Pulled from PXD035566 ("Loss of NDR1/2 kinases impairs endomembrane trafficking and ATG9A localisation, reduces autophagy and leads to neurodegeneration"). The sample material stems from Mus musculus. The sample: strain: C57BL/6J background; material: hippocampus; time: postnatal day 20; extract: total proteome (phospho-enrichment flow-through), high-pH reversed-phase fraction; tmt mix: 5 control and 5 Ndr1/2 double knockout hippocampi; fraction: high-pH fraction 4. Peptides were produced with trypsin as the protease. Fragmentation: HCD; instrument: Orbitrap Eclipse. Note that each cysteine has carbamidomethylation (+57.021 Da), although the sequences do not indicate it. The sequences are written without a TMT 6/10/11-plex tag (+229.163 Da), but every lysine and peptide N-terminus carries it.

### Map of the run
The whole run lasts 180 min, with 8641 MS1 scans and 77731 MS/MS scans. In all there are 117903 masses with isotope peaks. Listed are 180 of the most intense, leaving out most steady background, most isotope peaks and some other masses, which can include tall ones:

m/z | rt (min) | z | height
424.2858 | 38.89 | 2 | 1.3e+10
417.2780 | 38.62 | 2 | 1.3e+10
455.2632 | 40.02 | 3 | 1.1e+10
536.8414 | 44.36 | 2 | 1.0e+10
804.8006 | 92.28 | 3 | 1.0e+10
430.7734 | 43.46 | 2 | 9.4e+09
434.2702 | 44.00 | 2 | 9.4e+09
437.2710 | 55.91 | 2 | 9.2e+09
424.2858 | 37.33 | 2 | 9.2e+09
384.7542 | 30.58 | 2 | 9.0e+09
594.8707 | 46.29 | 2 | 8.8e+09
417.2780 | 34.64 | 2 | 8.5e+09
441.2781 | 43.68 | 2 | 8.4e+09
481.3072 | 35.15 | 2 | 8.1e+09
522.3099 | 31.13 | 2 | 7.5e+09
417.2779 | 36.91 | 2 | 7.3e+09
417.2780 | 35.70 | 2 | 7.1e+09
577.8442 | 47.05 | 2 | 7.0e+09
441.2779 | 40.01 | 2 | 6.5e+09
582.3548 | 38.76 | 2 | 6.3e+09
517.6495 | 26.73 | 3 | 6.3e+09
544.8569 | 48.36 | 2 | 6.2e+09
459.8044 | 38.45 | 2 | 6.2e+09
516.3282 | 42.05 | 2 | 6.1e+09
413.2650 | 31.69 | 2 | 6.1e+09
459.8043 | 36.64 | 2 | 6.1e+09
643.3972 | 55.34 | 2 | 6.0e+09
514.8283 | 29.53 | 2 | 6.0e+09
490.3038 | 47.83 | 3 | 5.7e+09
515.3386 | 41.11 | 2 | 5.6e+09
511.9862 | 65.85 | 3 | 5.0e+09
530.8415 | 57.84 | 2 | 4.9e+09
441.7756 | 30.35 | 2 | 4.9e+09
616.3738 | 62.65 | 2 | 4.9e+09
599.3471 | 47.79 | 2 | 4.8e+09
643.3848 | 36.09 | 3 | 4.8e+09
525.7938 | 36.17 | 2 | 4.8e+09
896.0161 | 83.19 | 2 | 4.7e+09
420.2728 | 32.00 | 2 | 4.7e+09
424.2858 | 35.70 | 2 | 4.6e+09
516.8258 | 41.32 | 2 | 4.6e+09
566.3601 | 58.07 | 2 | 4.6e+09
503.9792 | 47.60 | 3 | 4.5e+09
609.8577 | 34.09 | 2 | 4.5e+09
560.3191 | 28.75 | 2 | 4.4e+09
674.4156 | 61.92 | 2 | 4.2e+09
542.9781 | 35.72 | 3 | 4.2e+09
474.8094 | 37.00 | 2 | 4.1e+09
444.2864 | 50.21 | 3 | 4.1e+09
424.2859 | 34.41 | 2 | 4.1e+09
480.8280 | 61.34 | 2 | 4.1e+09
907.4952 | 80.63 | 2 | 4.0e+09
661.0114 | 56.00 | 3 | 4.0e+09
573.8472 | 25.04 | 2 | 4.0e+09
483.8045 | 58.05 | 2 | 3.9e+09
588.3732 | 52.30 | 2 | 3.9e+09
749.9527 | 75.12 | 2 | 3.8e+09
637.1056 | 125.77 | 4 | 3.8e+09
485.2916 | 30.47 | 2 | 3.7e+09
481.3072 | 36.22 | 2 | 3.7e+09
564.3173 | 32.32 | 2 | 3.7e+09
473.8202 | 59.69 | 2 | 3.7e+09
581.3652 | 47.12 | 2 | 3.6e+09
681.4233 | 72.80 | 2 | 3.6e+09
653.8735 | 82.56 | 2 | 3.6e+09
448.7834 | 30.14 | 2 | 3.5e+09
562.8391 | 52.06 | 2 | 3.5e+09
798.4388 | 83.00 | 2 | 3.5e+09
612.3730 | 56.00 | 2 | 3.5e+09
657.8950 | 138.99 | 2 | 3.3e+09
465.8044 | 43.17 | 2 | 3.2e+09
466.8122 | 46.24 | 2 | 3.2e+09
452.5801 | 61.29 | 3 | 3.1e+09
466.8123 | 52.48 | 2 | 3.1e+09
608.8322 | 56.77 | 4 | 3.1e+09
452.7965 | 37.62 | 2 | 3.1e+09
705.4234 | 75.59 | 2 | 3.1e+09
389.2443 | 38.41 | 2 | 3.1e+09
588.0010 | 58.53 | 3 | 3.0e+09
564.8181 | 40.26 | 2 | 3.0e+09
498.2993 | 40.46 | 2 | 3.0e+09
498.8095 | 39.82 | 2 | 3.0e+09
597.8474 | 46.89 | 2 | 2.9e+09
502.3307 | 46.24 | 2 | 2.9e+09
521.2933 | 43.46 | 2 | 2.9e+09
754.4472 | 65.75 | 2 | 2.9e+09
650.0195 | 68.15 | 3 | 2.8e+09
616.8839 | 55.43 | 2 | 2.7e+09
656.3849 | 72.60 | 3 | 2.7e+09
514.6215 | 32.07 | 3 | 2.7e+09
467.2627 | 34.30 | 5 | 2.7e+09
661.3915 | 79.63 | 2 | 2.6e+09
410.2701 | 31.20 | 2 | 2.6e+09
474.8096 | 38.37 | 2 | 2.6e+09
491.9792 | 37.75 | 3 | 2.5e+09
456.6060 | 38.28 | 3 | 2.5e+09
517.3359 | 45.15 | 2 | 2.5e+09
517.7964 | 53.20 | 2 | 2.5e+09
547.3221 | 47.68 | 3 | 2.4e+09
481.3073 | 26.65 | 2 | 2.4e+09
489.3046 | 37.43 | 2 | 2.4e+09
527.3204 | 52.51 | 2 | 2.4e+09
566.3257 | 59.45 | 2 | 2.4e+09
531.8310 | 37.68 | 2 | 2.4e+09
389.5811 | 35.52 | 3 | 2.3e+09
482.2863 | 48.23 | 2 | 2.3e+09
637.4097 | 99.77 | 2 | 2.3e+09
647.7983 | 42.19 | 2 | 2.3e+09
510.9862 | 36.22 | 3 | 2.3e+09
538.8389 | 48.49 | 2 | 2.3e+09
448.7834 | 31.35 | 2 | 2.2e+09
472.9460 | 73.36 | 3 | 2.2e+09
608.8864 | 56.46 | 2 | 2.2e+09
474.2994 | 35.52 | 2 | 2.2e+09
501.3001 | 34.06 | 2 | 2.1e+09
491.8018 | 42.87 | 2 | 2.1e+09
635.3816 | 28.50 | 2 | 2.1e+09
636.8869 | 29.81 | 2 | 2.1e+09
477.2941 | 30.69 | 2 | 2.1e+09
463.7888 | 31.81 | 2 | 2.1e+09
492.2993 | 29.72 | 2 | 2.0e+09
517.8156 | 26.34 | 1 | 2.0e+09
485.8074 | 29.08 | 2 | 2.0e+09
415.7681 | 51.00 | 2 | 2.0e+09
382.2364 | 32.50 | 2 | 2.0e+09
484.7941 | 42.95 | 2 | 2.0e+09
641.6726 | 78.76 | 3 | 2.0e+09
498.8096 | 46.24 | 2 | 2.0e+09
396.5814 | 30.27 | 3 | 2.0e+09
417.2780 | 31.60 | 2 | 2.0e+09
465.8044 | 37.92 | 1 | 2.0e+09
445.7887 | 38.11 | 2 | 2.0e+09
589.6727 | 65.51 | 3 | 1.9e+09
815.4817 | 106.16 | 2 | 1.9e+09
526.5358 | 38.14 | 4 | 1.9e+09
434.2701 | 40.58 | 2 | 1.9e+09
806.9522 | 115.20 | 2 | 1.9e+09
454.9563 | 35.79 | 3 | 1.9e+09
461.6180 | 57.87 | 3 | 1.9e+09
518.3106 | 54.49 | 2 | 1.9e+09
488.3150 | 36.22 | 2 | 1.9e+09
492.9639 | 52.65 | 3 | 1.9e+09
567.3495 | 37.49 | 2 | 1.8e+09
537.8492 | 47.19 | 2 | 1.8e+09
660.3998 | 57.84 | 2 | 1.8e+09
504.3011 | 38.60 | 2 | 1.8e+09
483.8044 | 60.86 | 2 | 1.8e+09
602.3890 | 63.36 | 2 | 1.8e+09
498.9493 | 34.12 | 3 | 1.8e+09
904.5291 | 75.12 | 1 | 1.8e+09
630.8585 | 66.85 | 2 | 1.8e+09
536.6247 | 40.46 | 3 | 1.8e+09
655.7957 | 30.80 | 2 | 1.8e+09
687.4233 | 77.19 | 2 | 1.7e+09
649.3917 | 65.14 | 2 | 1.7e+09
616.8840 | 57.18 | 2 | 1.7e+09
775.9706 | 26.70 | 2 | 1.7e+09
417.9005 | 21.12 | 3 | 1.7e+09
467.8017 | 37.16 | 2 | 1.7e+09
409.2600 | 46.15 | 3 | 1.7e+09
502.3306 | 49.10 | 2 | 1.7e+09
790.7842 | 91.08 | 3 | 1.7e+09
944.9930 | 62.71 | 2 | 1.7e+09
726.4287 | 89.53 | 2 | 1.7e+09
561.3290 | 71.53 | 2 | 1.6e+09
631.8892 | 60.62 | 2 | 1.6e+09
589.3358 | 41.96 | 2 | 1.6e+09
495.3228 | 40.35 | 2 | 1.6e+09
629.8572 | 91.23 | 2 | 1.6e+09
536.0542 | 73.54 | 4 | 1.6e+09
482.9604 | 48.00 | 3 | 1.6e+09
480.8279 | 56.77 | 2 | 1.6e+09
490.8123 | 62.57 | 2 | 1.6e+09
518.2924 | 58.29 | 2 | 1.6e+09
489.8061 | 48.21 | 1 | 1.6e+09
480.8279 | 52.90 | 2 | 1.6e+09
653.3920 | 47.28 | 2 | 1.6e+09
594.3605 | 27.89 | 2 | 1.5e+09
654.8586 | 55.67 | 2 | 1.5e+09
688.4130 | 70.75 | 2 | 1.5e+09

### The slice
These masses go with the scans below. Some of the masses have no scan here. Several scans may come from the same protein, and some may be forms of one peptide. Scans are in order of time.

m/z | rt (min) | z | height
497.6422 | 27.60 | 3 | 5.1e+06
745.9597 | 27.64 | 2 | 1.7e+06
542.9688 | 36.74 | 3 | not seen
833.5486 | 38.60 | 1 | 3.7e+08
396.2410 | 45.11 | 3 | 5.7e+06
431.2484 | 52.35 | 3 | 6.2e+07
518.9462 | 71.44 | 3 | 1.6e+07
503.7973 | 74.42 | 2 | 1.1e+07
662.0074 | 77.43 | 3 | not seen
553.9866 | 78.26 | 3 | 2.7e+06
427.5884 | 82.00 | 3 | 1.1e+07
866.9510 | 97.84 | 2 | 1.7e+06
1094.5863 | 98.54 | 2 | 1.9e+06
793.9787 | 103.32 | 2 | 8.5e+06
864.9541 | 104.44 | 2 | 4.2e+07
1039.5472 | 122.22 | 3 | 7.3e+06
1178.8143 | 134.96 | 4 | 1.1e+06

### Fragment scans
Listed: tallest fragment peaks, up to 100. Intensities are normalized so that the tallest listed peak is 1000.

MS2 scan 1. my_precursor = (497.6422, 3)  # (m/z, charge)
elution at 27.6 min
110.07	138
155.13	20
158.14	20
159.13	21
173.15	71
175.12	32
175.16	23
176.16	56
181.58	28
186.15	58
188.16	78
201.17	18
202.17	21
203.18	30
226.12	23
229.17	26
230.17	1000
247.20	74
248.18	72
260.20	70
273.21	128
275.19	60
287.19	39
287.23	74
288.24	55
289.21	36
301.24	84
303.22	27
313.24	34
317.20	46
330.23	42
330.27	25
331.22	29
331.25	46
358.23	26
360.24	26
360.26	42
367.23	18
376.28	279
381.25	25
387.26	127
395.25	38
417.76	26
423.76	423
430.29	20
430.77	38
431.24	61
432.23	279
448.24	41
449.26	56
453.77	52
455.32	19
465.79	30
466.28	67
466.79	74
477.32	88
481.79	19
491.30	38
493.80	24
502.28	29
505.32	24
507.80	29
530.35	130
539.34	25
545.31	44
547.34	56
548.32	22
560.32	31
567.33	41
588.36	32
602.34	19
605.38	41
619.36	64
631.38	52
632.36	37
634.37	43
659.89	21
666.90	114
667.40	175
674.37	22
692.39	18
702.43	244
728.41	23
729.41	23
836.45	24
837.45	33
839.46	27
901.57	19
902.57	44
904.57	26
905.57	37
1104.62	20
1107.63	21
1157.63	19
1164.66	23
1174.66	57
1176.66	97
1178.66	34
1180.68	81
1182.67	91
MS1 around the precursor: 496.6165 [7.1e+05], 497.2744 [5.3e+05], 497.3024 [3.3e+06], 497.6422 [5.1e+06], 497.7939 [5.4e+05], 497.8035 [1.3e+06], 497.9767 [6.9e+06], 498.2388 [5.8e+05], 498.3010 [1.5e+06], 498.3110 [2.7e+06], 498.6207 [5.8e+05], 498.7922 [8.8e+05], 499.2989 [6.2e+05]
Likeliest peptide: SDKPQTK, 99%
Matched peaks:
376.28: y1
477.32: y2
605.38: y3
702.43: y4
530.35: y5++
317.20: b1
432.23: b2
395.25: b3++
507.80: b5++
588.36: y3-NH3
289.21: a1
230.17: cleaved tag

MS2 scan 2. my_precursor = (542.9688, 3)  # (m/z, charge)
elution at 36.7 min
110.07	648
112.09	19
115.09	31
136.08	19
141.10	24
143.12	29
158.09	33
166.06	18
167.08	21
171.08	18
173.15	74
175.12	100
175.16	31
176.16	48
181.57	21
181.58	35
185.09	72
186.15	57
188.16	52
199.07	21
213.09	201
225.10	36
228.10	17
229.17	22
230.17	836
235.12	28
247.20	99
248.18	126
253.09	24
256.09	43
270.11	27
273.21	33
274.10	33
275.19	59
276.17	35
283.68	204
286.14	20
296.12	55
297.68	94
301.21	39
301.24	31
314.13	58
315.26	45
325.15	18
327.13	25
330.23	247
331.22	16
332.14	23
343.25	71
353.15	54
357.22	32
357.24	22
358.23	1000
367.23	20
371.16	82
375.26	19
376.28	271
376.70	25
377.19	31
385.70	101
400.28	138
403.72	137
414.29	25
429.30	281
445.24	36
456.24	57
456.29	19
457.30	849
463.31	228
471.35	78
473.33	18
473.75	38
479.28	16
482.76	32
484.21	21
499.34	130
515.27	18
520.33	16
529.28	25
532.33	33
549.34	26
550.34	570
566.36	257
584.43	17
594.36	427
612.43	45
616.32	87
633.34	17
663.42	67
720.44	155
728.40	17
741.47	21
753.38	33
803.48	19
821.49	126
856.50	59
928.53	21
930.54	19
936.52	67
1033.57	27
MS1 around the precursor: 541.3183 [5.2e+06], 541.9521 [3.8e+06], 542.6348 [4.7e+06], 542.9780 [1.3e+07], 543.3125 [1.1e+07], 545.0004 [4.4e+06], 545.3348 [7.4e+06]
Likeliest peptide: no confident match
Some peaks fit a peptide that may have been co-isolated: QVHPDTGISSK [z=3] - y1 376.28, b2 457.30, y2 463.31, y3 550.34, b3 594.36, y4 663.42, y5 720.44, y6 821.49, y7 936.52, y8 1033.57

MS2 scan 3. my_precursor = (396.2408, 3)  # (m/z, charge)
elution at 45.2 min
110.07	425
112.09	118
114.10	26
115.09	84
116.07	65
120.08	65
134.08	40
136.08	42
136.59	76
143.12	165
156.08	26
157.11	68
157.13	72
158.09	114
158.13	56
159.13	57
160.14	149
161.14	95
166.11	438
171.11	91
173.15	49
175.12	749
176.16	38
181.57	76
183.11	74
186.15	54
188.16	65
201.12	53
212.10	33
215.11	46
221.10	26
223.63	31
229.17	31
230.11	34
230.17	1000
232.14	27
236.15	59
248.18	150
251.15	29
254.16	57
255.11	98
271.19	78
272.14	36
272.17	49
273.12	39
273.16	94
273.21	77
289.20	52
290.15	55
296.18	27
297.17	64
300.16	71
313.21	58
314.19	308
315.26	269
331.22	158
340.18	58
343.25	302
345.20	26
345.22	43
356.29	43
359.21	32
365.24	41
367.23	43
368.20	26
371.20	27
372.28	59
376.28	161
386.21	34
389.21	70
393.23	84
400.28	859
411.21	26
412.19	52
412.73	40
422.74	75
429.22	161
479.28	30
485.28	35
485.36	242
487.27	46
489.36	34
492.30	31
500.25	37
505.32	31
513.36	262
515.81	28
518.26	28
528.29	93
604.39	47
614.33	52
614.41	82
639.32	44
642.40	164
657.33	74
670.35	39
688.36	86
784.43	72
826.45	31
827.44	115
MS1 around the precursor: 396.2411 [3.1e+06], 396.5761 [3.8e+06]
Likeliest peptide: IGLEVDRR, 99%
Matched peaks:
175.12: y1
331.22: y2
166.11: y2++
223.63: y3++
273.16: y4++
422.74: y7++
343.25: b1
400.28: b2
513.36: b3
642.40: b4
157.11: y1-H2O
158.09: y1-NH3
313.21: y2-H2O
314.19: y2-NH3
429.22: y3-NH3
215.11: y3-NH3++
528.29: y4-NH3
657.33: y5-NH3
826.45: y7-H2O
827.44: y7-NH3
315.26: a1
372.28: a2
485.36: a3
614.41: a4
143.12: internal GL-CO
171.11: internal GL
272.14: internal DR
300.16: internal GLE
371.20: internal VDR
500.25: internal EVDR
112.09: R-NH3 immonium
230.17: cleaved tag

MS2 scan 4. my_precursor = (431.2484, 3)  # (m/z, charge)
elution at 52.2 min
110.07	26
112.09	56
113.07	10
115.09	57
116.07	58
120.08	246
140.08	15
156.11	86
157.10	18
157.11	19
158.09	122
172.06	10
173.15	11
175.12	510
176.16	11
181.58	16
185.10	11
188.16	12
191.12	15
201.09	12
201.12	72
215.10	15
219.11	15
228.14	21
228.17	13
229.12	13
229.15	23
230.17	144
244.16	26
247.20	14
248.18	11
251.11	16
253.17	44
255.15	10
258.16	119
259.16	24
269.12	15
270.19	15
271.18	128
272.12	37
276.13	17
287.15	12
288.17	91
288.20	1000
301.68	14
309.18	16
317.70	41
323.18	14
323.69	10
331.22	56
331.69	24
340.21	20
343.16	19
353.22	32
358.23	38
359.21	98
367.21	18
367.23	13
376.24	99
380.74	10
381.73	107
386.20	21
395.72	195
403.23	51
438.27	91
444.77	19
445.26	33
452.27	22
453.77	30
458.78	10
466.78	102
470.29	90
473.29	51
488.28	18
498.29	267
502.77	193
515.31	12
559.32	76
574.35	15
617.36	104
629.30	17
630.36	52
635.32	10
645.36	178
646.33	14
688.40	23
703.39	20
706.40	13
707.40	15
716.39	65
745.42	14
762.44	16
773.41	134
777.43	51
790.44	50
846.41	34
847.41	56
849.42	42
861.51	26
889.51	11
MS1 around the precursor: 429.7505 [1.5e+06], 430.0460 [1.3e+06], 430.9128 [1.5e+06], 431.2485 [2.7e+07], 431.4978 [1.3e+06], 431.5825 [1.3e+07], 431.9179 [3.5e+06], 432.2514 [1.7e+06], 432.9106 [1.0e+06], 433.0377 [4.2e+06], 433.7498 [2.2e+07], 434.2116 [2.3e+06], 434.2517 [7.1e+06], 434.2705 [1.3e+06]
Likeliest peptide: ERFAGVDIR, 99%
Matched peaks:
175.12: y1
288.20: y2
403.23: y3
559.32: y5
630.36: y6
777.43: y7
359.21: b1
515.31: b2
258.16: b2++
331.69: b3++
367.21: b4++
790.44: b5
395.72: b5++
889.51: b6
445.26: b6++
502.77: b7++
157.11: y1-H2O
158.09: y1-NH3
270.19: y2-H2O
271.18: y2-NH3
386.20: y3-NH3
498.29: b2-NH3
645.36: b3-NH3
323.18: b3-NH3++
716.39: b4-NH3
773.41: b5-NH3
331.22: a1
762.44: a5
861.51: a6
157.10: internal GV
191.12: internal FA-CO
201.12: internal DI-CO
215.10: internal VD
219.11: internal FA
229.12: internal DI
272.12: internal GVD
276.13: internal FAG
343.16: internal AGVD
112.09: R-NH3 immonium
120.08: F immonium
230.17: cleaved tag

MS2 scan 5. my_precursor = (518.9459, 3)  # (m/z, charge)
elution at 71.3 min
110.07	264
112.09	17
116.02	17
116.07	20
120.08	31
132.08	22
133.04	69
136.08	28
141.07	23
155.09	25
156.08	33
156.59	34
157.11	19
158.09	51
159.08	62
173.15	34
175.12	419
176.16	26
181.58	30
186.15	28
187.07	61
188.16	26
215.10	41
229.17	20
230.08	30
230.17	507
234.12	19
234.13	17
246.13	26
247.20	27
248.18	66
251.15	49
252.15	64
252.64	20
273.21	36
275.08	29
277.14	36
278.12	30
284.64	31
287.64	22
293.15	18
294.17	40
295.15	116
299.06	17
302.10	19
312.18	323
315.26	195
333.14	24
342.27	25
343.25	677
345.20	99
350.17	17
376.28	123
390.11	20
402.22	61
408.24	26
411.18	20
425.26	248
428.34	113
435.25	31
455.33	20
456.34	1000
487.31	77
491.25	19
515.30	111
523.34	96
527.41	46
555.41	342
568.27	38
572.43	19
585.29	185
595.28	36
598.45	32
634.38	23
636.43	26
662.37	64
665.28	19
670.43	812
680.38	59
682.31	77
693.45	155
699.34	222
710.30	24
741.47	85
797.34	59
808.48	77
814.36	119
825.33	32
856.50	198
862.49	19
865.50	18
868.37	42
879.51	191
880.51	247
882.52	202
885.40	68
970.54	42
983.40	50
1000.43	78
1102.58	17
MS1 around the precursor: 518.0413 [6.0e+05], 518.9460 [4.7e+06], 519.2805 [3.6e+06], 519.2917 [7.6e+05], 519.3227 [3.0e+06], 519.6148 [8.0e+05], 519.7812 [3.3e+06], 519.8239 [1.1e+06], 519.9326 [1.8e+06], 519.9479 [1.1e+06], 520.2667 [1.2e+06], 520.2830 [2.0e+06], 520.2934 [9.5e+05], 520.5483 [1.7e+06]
Likeliest peptide: LLVDADNCLHR, 99%
Matched peaks:
175.12: y1
312.18: y2
156.59: y2++
425.26: y3
585.29: y4
293.15: y4++
699.34: y5
350.17: y5++
814.36: y6
885.40: y7
1000.43: y8
343.25: b1
456.34: b2
555.41: b3
670.43: b4
741.47: b5
856.50: b6
970.54: b7
157.11: y1-H2O
158.09: y1-NH3
294.17: y2-H2O
295.15: y2-NH3
408.24: y3-NH3
568.27: y4-NH3
284.64: y4-NH3++
682.31: y5-NH3
797.34: y6-NH3
868.37: y7-NH3
983.40: y8-NH3
315.26: a1
428.34: a2
527.41: a3
159.08: internal DA-CO
187.07: internal DA
215.10: internal VD
230.08: internal DN
251.15: internal LH
275.08: internal NC
302.10: internal DAD
390.11: internal DNC
411.18: internal CLH
110.07: H immonium
112.09: R-NH3 immonium
133.04: C(cam) immonium
230.17: cleaved tag

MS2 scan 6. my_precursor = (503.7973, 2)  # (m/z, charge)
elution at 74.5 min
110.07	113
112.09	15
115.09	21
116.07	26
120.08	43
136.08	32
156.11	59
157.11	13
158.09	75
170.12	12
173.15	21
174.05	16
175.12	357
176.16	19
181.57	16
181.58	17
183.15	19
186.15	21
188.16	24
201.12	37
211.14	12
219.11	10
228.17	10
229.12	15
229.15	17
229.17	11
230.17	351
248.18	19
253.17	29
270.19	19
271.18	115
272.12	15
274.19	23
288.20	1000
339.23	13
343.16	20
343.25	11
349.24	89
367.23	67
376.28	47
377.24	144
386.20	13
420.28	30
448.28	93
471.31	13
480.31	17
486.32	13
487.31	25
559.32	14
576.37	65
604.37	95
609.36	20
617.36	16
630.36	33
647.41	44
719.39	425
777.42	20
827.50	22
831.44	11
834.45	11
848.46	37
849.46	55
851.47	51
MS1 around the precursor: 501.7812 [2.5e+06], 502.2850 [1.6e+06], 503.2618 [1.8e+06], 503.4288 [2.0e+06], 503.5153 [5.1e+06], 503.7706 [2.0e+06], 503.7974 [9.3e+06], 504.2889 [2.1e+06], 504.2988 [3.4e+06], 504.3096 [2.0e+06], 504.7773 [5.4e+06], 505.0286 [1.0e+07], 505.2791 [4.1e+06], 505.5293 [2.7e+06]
Against scan 4, the neutral mass is about 285.14 Da lighter. Shared peaks include scan 4's y1, y2, y5 and y6. Moved by the same mass: that scan's b6 to 604.37 (b4 here).
Likeliest peptide: FAGVDIR, 90%
Matched peaks:
175.12: y1
288.20: y2
559.32: y5
630.36: y6
377.24: b1
448.28: b2
604.37: b4
719.39: b5
157.11: y1-H2O
158.09: y1-NH3
270.19: y2-H2O
271.18: y2-NH3
386.20: y3-NH3
349.24: a1
420.28: a2
576.37: a4
201.12: internal DI-CO
229.12: internal DI
272.12: internal GVD
343.16: internal AGVD
112.09: R-NH3 immonium
120.08: F immonium
230.17: cleaved tag

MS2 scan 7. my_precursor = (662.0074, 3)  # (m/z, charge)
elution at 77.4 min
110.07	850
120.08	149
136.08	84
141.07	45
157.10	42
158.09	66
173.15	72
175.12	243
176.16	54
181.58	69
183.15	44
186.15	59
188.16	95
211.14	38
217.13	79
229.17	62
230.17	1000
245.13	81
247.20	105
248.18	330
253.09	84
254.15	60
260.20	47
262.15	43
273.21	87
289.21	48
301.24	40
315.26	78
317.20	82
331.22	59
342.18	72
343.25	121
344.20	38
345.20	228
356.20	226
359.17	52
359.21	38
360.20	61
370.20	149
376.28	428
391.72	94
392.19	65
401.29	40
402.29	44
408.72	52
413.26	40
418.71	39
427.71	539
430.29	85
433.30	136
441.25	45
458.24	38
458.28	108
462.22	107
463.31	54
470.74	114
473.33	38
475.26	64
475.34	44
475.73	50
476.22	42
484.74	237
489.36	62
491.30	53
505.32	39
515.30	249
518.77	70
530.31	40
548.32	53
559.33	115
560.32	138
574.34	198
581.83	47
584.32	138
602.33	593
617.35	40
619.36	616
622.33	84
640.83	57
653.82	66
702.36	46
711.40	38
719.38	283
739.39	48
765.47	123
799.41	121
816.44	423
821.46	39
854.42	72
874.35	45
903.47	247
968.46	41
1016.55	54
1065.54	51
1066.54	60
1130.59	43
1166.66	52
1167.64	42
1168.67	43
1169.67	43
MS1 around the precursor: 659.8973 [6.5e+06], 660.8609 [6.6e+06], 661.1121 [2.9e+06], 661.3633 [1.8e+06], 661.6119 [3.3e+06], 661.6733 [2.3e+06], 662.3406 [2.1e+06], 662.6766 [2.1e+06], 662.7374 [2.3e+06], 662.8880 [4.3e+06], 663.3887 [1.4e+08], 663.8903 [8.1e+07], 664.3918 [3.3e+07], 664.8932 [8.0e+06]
Likeliest peptide: DLGSHDNLSPPFVNSR, 99%
Matched peaks:
175.12: y1
262.15: y2
475.26: y4
622.33: y5
719.38: y6
360.20: y6++
816.44: y7
408.72: y7++
903.47: y8
1016.55: y9
1130.59: y10
345.20: b1
458.28: b2
515.30: b3
602.33: b4
739.39: b5
370.20: b5++
854.42: b6
427.71: b6++
968.46: b7
484.74: b7++
158.09: y1-NH3
245.13: y2-NH3
359.17: y3-NH3
458.24: y4-NH3
702.36: y6-NH3
799.41: y7-NH3
584.32: b4-H2O
418.71: b6-H2O++
475.73: b7-H2O++
476.22: b7-NH3++
317.20: a1
430.29: a2
574.34: a4
711.40: a5
253.09: internal HD
342.18: internal PPF
344.20: internal PFV
441.25: internal PPFV
110.07: H immonium
120.08: F immonium
230.17: cleaved tag

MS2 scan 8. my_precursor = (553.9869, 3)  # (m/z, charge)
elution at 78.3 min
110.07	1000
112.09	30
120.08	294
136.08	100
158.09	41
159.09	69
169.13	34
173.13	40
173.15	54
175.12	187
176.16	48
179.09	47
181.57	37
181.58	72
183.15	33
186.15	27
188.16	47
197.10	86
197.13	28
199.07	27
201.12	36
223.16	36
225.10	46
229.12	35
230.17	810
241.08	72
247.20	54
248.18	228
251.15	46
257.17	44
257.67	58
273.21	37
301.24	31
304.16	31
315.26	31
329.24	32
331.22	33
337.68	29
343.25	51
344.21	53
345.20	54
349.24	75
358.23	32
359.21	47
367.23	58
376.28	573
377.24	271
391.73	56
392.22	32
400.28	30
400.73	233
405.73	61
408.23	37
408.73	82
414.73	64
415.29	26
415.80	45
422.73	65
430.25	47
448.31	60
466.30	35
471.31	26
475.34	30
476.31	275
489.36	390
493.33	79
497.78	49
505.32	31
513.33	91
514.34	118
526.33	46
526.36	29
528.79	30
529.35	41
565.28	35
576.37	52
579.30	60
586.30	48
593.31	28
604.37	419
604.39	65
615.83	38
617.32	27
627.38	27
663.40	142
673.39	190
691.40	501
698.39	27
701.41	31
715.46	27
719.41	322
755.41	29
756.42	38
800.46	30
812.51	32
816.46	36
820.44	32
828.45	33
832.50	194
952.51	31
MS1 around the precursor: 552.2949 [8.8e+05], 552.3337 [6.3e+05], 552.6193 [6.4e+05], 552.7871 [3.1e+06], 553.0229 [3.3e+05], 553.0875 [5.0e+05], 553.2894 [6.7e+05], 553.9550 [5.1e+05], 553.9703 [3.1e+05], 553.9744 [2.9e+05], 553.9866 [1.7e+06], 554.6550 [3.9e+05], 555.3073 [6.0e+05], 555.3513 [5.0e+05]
Likeliest peptide: FVQSHLDDLK, 99%
Matched peaks:
376.28: y1
489.36: y2
604.39: y3
719.41: y4
832.50: y5
377.24: b1
476.31: b2
604.37: b3
691.40: b4
828.45: b5
414.73: b5++
528.79: b7++
586.30: b8++
701.41: y4-H2O
673.39: b4-H2O
405.73: b5-H2O++
349.24: a1
448.31: a2
576.37: a3
663.40: a4
800.46: a5
197.10: internal SH-CO
201.12: internal LD-CO
223.16: internal HL-CO
225.10: internal SH
229.12: internal LD
251.15: internal HL
110.07: H immonium
120.08: F immonium
230.17: cleaved tag

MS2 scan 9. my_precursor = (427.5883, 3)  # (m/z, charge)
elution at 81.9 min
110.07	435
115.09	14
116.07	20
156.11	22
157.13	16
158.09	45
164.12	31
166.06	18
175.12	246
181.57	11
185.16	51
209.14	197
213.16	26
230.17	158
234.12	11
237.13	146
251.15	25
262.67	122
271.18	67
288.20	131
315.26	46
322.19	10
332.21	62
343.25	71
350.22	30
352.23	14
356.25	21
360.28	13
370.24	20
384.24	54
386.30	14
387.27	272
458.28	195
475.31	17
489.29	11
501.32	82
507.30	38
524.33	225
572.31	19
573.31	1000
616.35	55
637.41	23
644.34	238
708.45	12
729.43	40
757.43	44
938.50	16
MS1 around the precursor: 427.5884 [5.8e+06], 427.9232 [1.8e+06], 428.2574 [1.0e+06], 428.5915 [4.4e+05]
Likeliest peptide: LDDAIHVLR, 99%
Matched peaks:
175.12: y1
288.20: y2
387.27: y3
524.33: y4
262.67: y4++
637.41: y5
708.45: y6
938.50: y8
343.25: b1
458.28: b2
573.31: b3
644.34: b4
757.43: b5
158.09: y1-NH3
271.18: y2-NH3
370.24: y3-NH3
507.30: y4-NH3
315.26: a1
616.35: a4
729.43: a5
185.16: internal VL-CO
209.14: internal HV-CO
213.16: internal VL
237.13: internal HV
251.15: internal IH
322.19: internal AIH
350.22: internal IHV
110.07: H immonium
230.17: cleaved tag

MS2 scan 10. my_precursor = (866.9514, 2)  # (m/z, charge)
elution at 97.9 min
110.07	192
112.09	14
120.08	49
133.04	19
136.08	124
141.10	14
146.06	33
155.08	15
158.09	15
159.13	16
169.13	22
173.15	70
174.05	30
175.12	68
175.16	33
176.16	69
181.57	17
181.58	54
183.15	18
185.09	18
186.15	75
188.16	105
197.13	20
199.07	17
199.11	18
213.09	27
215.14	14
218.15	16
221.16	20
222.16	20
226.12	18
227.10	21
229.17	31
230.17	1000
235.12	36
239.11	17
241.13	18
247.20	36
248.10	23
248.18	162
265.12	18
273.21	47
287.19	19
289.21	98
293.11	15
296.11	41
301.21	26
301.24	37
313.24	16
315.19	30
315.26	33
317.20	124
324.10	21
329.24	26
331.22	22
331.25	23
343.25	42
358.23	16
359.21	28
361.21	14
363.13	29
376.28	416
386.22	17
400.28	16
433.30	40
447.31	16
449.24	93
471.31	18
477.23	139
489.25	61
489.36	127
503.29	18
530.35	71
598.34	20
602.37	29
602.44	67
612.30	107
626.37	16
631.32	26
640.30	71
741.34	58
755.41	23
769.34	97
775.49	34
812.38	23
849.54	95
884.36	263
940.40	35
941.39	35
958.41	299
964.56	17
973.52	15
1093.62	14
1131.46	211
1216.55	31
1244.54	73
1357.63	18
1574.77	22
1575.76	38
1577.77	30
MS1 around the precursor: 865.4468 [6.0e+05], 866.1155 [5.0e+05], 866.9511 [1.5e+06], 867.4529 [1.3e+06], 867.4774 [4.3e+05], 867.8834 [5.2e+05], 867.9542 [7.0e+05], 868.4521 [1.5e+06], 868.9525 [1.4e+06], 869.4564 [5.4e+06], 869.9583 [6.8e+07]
Likeliest peptide: SCYEDGW(+3.99)LIK, 90%
Matched peaks:
376.28: y1
489.36: y2
602.44: y3
849.54: y5
964.56: y6
1093.62: y7
317.20: b1
477.23: b2
640.30: b3
769.34: b4
884.36: b5
941.39: b6
1131.46: b7
1244.54: b8
1357.63: b9
775.49: y4-NH3
289.21: a1
449.24: a2
612.30: a3
741.34: a4
1216.55: a8
363.13: internal DGW(+3.99)
133.04: C(cam) immonium
136.08: Y immonium
230.17: cleaved tag

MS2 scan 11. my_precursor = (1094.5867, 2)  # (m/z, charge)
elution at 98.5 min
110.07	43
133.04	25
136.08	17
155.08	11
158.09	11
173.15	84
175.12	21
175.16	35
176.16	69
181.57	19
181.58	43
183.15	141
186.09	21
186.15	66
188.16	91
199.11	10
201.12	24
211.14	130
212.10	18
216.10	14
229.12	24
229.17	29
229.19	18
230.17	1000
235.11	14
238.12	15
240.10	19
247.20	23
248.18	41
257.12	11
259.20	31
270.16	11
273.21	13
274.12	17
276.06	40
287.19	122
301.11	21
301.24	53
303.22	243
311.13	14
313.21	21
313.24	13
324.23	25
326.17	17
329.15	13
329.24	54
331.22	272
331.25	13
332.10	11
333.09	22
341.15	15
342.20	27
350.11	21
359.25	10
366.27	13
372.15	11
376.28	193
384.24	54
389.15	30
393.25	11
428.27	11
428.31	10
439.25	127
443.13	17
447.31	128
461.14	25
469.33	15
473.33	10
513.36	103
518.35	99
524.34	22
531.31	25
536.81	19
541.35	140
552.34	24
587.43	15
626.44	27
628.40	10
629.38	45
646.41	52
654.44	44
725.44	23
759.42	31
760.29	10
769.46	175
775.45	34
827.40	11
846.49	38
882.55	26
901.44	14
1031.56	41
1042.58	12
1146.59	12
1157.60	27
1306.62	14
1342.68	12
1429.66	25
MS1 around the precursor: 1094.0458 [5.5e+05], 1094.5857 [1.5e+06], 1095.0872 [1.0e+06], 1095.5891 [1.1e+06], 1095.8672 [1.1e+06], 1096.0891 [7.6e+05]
Likeliest peptide: TPLIDLCDGQAEQAAK, 99%
Matched peaks:
376.28: y1
447.31: y2
518.35: y3
646.41: y4
775.45: y5
846.49: y6
1031.56: y8
1146.59: y9
1306.62: y10
331.22: b1
428.27: b2
541.35: b3
654.44: b4
769.46: b5
882.55: b6
1042.58: b7
1157.60: b8
1342.68: b10
359.25: y1-NH3
628.40: y4-H2O
629.38: y4-NH3
303.22: a1
513.36: a3
626.44: a4
257.12: internal GQA
301.11: internal DGQ
311.13: internal QAE-H2O
324.23: internal PLI
329.15: internal QAE
333.09: internal CDG
342.20: internal LID
372.15: internal DGQA
389.15: internal DLC
439.25: internal PLID
461.14: internal CDGQ
552.34: internal PLIDL
133.04: C(cam) immonium
230.17: cleaved tag

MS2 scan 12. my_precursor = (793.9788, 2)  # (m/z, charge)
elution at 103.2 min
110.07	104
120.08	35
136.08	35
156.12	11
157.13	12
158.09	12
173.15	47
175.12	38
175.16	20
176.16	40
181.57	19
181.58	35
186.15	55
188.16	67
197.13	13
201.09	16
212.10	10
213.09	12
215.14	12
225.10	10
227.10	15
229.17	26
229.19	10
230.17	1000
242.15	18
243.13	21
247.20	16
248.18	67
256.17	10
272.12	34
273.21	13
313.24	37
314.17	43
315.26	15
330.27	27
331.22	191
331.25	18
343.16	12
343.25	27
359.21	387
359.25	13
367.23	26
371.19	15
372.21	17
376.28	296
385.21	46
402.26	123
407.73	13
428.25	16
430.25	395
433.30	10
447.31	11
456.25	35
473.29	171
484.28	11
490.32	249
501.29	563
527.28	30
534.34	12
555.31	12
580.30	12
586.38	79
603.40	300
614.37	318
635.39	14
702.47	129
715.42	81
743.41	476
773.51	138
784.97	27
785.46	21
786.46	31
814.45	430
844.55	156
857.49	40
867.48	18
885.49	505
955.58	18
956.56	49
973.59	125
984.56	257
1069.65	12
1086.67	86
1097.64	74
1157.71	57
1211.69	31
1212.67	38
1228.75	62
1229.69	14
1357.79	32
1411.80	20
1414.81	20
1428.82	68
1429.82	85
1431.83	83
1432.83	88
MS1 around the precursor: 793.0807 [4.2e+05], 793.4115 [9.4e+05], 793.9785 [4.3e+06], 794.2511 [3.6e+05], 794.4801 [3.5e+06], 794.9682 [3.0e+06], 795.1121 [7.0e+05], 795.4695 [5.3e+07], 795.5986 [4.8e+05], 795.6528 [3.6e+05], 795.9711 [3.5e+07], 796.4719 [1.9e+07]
Likeliest peptide: EAALEAAVLNK, 99%
Matched peaks:
376.28: y1
490.32: y2
603.40: y3
702.47: y4
773.51: y5
844.55: y6
973.59: y7
1086.67: y8
1157.71: y9
1228.75: y10
359.21: b1
430.25: b2
501.29: b3
614.37: b4
743.41: b5
814.45: b6
885.49: b7
984.56: b8
1097.64: b9
1211.69: b10
359.25: y1-NH3
586.38: y3-NH3
955.58: y7-H2O
956.56: y7-NH3
1069.65: y8-NH3
867.48: b7-H2O
331.22: a1
402.26: a2
473.29: a3
715.42: a5
786.46: a6
857.49: a7
784.97: precursor-H2O++
785.46: precursor-NH3++
201.09: internal EA
215.14: internal LE-CO
242.15: internal AAV
243.13: internal LE
256.17: internal AAL
272.12: internal EAA
314.17: internal ALE
371.19: internal EAAV
385.21: internal AALE
230.17: cleaved tag

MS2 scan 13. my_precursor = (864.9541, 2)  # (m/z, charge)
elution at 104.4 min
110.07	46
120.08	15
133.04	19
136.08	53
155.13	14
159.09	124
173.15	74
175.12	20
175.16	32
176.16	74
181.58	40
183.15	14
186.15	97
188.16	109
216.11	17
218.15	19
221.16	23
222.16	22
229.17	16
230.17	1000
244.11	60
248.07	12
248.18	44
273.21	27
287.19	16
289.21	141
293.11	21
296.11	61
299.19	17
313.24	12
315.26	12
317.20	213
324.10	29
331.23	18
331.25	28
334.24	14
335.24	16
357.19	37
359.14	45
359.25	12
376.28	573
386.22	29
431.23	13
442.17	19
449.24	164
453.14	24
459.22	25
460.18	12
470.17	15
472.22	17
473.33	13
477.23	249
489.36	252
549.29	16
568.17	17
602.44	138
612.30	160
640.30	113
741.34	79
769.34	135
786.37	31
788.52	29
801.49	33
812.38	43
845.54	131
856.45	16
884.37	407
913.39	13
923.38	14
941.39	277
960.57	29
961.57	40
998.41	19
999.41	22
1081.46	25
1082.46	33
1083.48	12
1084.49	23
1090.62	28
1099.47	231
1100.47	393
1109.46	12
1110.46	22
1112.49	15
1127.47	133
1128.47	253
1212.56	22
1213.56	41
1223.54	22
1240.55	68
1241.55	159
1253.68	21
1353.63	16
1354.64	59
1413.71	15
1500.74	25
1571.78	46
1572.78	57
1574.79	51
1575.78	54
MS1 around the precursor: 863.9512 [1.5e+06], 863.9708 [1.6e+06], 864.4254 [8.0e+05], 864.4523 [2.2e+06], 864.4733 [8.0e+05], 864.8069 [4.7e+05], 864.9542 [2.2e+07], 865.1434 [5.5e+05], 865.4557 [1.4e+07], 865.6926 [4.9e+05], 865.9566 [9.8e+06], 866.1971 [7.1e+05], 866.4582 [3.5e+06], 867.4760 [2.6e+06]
Compared with scan 10, the neutral mass is about 3.99 Da lighter. Shared peaks include that scan's b2, b3, b4, b5, b6, y1, y2 and y3. Shifted by that mass: that scan's b7 to 1127.47, b8 to 1240.55, b9 to 1353.63, y5 to 845.54, y6 to 960.57.
Likeliest peptide: SCYEDGWLIK, 99%
Matched peaks:
376.28: y1
489.36: y2
602.44: y3
788.52: y4
845.54: y5
960.57: y6
317.20: b1
477.23: b2
640.30: b3
769.34: b4
884.37: b5
941.39: b6
1127.47: b7
1240.55: b8
1353.63: b9
359.25: y1-NH3
459.22: b2-H2O
923.38: b6-H2O
1109.46: b7-H2O
289.21: a1
449.24: a2
612.30: a3
741.34: a4
913.39: a6
1099.47: a7
1212.56: a8
216.11: internal GW-CO
244.11: internal GW
293.11: internal YE
296.11: internal CY-CO
324.10: internal CY
357.19: internal GWL
359.14: internal DGW
453.14: internal CYE
472.22: internal DGWL
568.17: internal CYED
133.04: C(cam) immonium
136.08: Y immonium
159.09: W immonium
230.17: cleaved tag

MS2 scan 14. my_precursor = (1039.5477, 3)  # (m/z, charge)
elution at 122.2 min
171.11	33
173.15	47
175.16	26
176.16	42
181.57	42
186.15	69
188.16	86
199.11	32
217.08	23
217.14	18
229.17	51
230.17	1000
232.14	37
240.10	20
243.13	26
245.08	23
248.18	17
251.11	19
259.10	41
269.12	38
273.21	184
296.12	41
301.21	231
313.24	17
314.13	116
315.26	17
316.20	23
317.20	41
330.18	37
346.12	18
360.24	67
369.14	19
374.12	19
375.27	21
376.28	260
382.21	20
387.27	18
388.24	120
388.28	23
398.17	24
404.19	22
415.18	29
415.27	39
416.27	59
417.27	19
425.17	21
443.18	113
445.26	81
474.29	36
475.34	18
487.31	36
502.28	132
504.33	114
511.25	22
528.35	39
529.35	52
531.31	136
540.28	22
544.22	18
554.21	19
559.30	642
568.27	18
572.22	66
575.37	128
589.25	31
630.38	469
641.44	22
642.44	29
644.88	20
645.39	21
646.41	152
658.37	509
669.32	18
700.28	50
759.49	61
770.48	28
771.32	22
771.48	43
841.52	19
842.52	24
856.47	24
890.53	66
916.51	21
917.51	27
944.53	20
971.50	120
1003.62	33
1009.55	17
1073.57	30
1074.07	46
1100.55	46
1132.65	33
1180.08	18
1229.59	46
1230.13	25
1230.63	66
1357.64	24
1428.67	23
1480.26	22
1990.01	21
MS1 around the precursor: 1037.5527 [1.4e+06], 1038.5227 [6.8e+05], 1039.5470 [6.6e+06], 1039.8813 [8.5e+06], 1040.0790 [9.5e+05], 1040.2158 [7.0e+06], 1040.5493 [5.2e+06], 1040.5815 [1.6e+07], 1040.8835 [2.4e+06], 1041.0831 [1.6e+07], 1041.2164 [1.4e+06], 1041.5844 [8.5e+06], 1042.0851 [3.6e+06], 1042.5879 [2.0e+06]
Likeliest peptide: none found

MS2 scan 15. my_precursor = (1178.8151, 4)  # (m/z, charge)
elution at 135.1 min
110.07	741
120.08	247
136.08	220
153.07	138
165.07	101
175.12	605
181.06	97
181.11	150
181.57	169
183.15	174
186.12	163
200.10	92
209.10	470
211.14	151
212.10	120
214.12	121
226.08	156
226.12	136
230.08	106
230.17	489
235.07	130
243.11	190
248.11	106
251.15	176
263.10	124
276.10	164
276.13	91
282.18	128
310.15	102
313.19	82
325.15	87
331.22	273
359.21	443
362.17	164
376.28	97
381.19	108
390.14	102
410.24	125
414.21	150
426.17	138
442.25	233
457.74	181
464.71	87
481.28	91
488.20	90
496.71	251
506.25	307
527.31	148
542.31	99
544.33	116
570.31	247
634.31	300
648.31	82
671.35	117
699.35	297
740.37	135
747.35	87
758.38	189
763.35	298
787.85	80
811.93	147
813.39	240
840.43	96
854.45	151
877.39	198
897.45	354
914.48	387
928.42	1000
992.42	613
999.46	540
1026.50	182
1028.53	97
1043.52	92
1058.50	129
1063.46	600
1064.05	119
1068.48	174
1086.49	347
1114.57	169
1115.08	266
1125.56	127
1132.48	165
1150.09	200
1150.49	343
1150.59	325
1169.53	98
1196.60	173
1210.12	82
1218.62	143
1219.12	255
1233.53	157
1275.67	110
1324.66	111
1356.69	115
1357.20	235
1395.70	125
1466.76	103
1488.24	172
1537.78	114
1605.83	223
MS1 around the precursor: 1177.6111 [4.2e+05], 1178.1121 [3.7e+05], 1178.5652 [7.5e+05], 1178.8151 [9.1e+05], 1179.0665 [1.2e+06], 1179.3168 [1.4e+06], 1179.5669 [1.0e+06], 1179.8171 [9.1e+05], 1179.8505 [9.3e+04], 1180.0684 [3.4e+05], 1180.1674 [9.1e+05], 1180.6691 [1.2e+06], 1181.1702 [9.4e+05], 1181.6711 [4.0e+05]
Likeliest peptide: no peptide assigned
Some peaks fit a peptide that may have been co-isolated: EM(+15.99)QENDASM(+15.99)QNVVFDYLHATAFQGTPLAQAVEGPSENVRR [z=4] - y1 175.12, y2 331.22, b2 506.25, y4 544.33, b3 634.31, b4 763.35, b5 877.39, y8 914.48, b6 992.42, y9 1043.52, b7 1063.46, b8 1150.49

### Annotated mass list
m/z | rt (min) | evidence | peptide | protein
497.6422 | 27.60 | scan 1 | SDKPQTK | Tcf4
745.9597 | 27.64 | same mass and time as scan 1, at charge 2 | SDKPQTK | Tcf4
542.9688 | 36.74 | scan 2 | unknown | -
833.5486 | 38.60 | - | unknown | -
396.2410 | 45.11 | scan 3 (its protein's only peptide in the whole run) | IGLEVDRR | Ythdc1 (rests on one peptide)
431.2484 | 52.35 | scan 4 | ERFAGVDIR | Rps16
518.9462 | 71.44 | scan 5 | LLVDADNCLHR | FAM120A
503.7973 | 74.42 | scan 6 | FAGVDIR | Rps16
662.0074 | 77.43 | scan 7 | DLGSHDNLSPPFVNSR | Tcf4
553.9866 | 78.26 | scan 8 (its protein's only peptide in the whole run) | FVQSHLDDLK | Rrp12 (rests on one peptide)
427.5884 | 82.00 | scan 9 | LDDAIHVLR | Tcf4 (or a close relative)
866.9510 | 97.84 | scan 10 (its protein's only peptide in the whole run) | SCYEDGW(+3.99)LIK | Gcsh (rests on one peptide)
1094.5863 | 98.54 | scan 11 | TPLIDLCDGQAEQAAK | FAM120A
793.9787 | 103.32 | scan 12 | EAALEAAVLNK | FAM120A
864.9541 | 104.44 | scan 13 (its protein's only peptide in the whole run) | SCYEDGWLIK | Gcsh (rests on one peptide)
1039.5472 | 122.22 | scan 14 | unknown | -
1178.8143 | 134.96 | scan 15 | unknown | -

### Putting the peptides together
- Scans 1, 7 and 9: 3 peptides of Transcription factor 4 (Tcf4, Q60722). These scans cover residues 84-99, 392-400 and 600-606 of its 670 residues. 1 of the peptides could also come from a close relative.
- Scans 4 and 6: 2 peptides of Small ribosomal subunit protein uS9 (Rps16, P14131). These scans cover residues 61-69 of its 146 residues.
- Scans 5, 11 and 12: 3 peptides of Constitutive coactivator of PPAR-gamma-like protein 1 (FAM120A, Q6A0A9). These scans cover residues 46-56, 817-832 and 1100-1110 of its 1112 residues.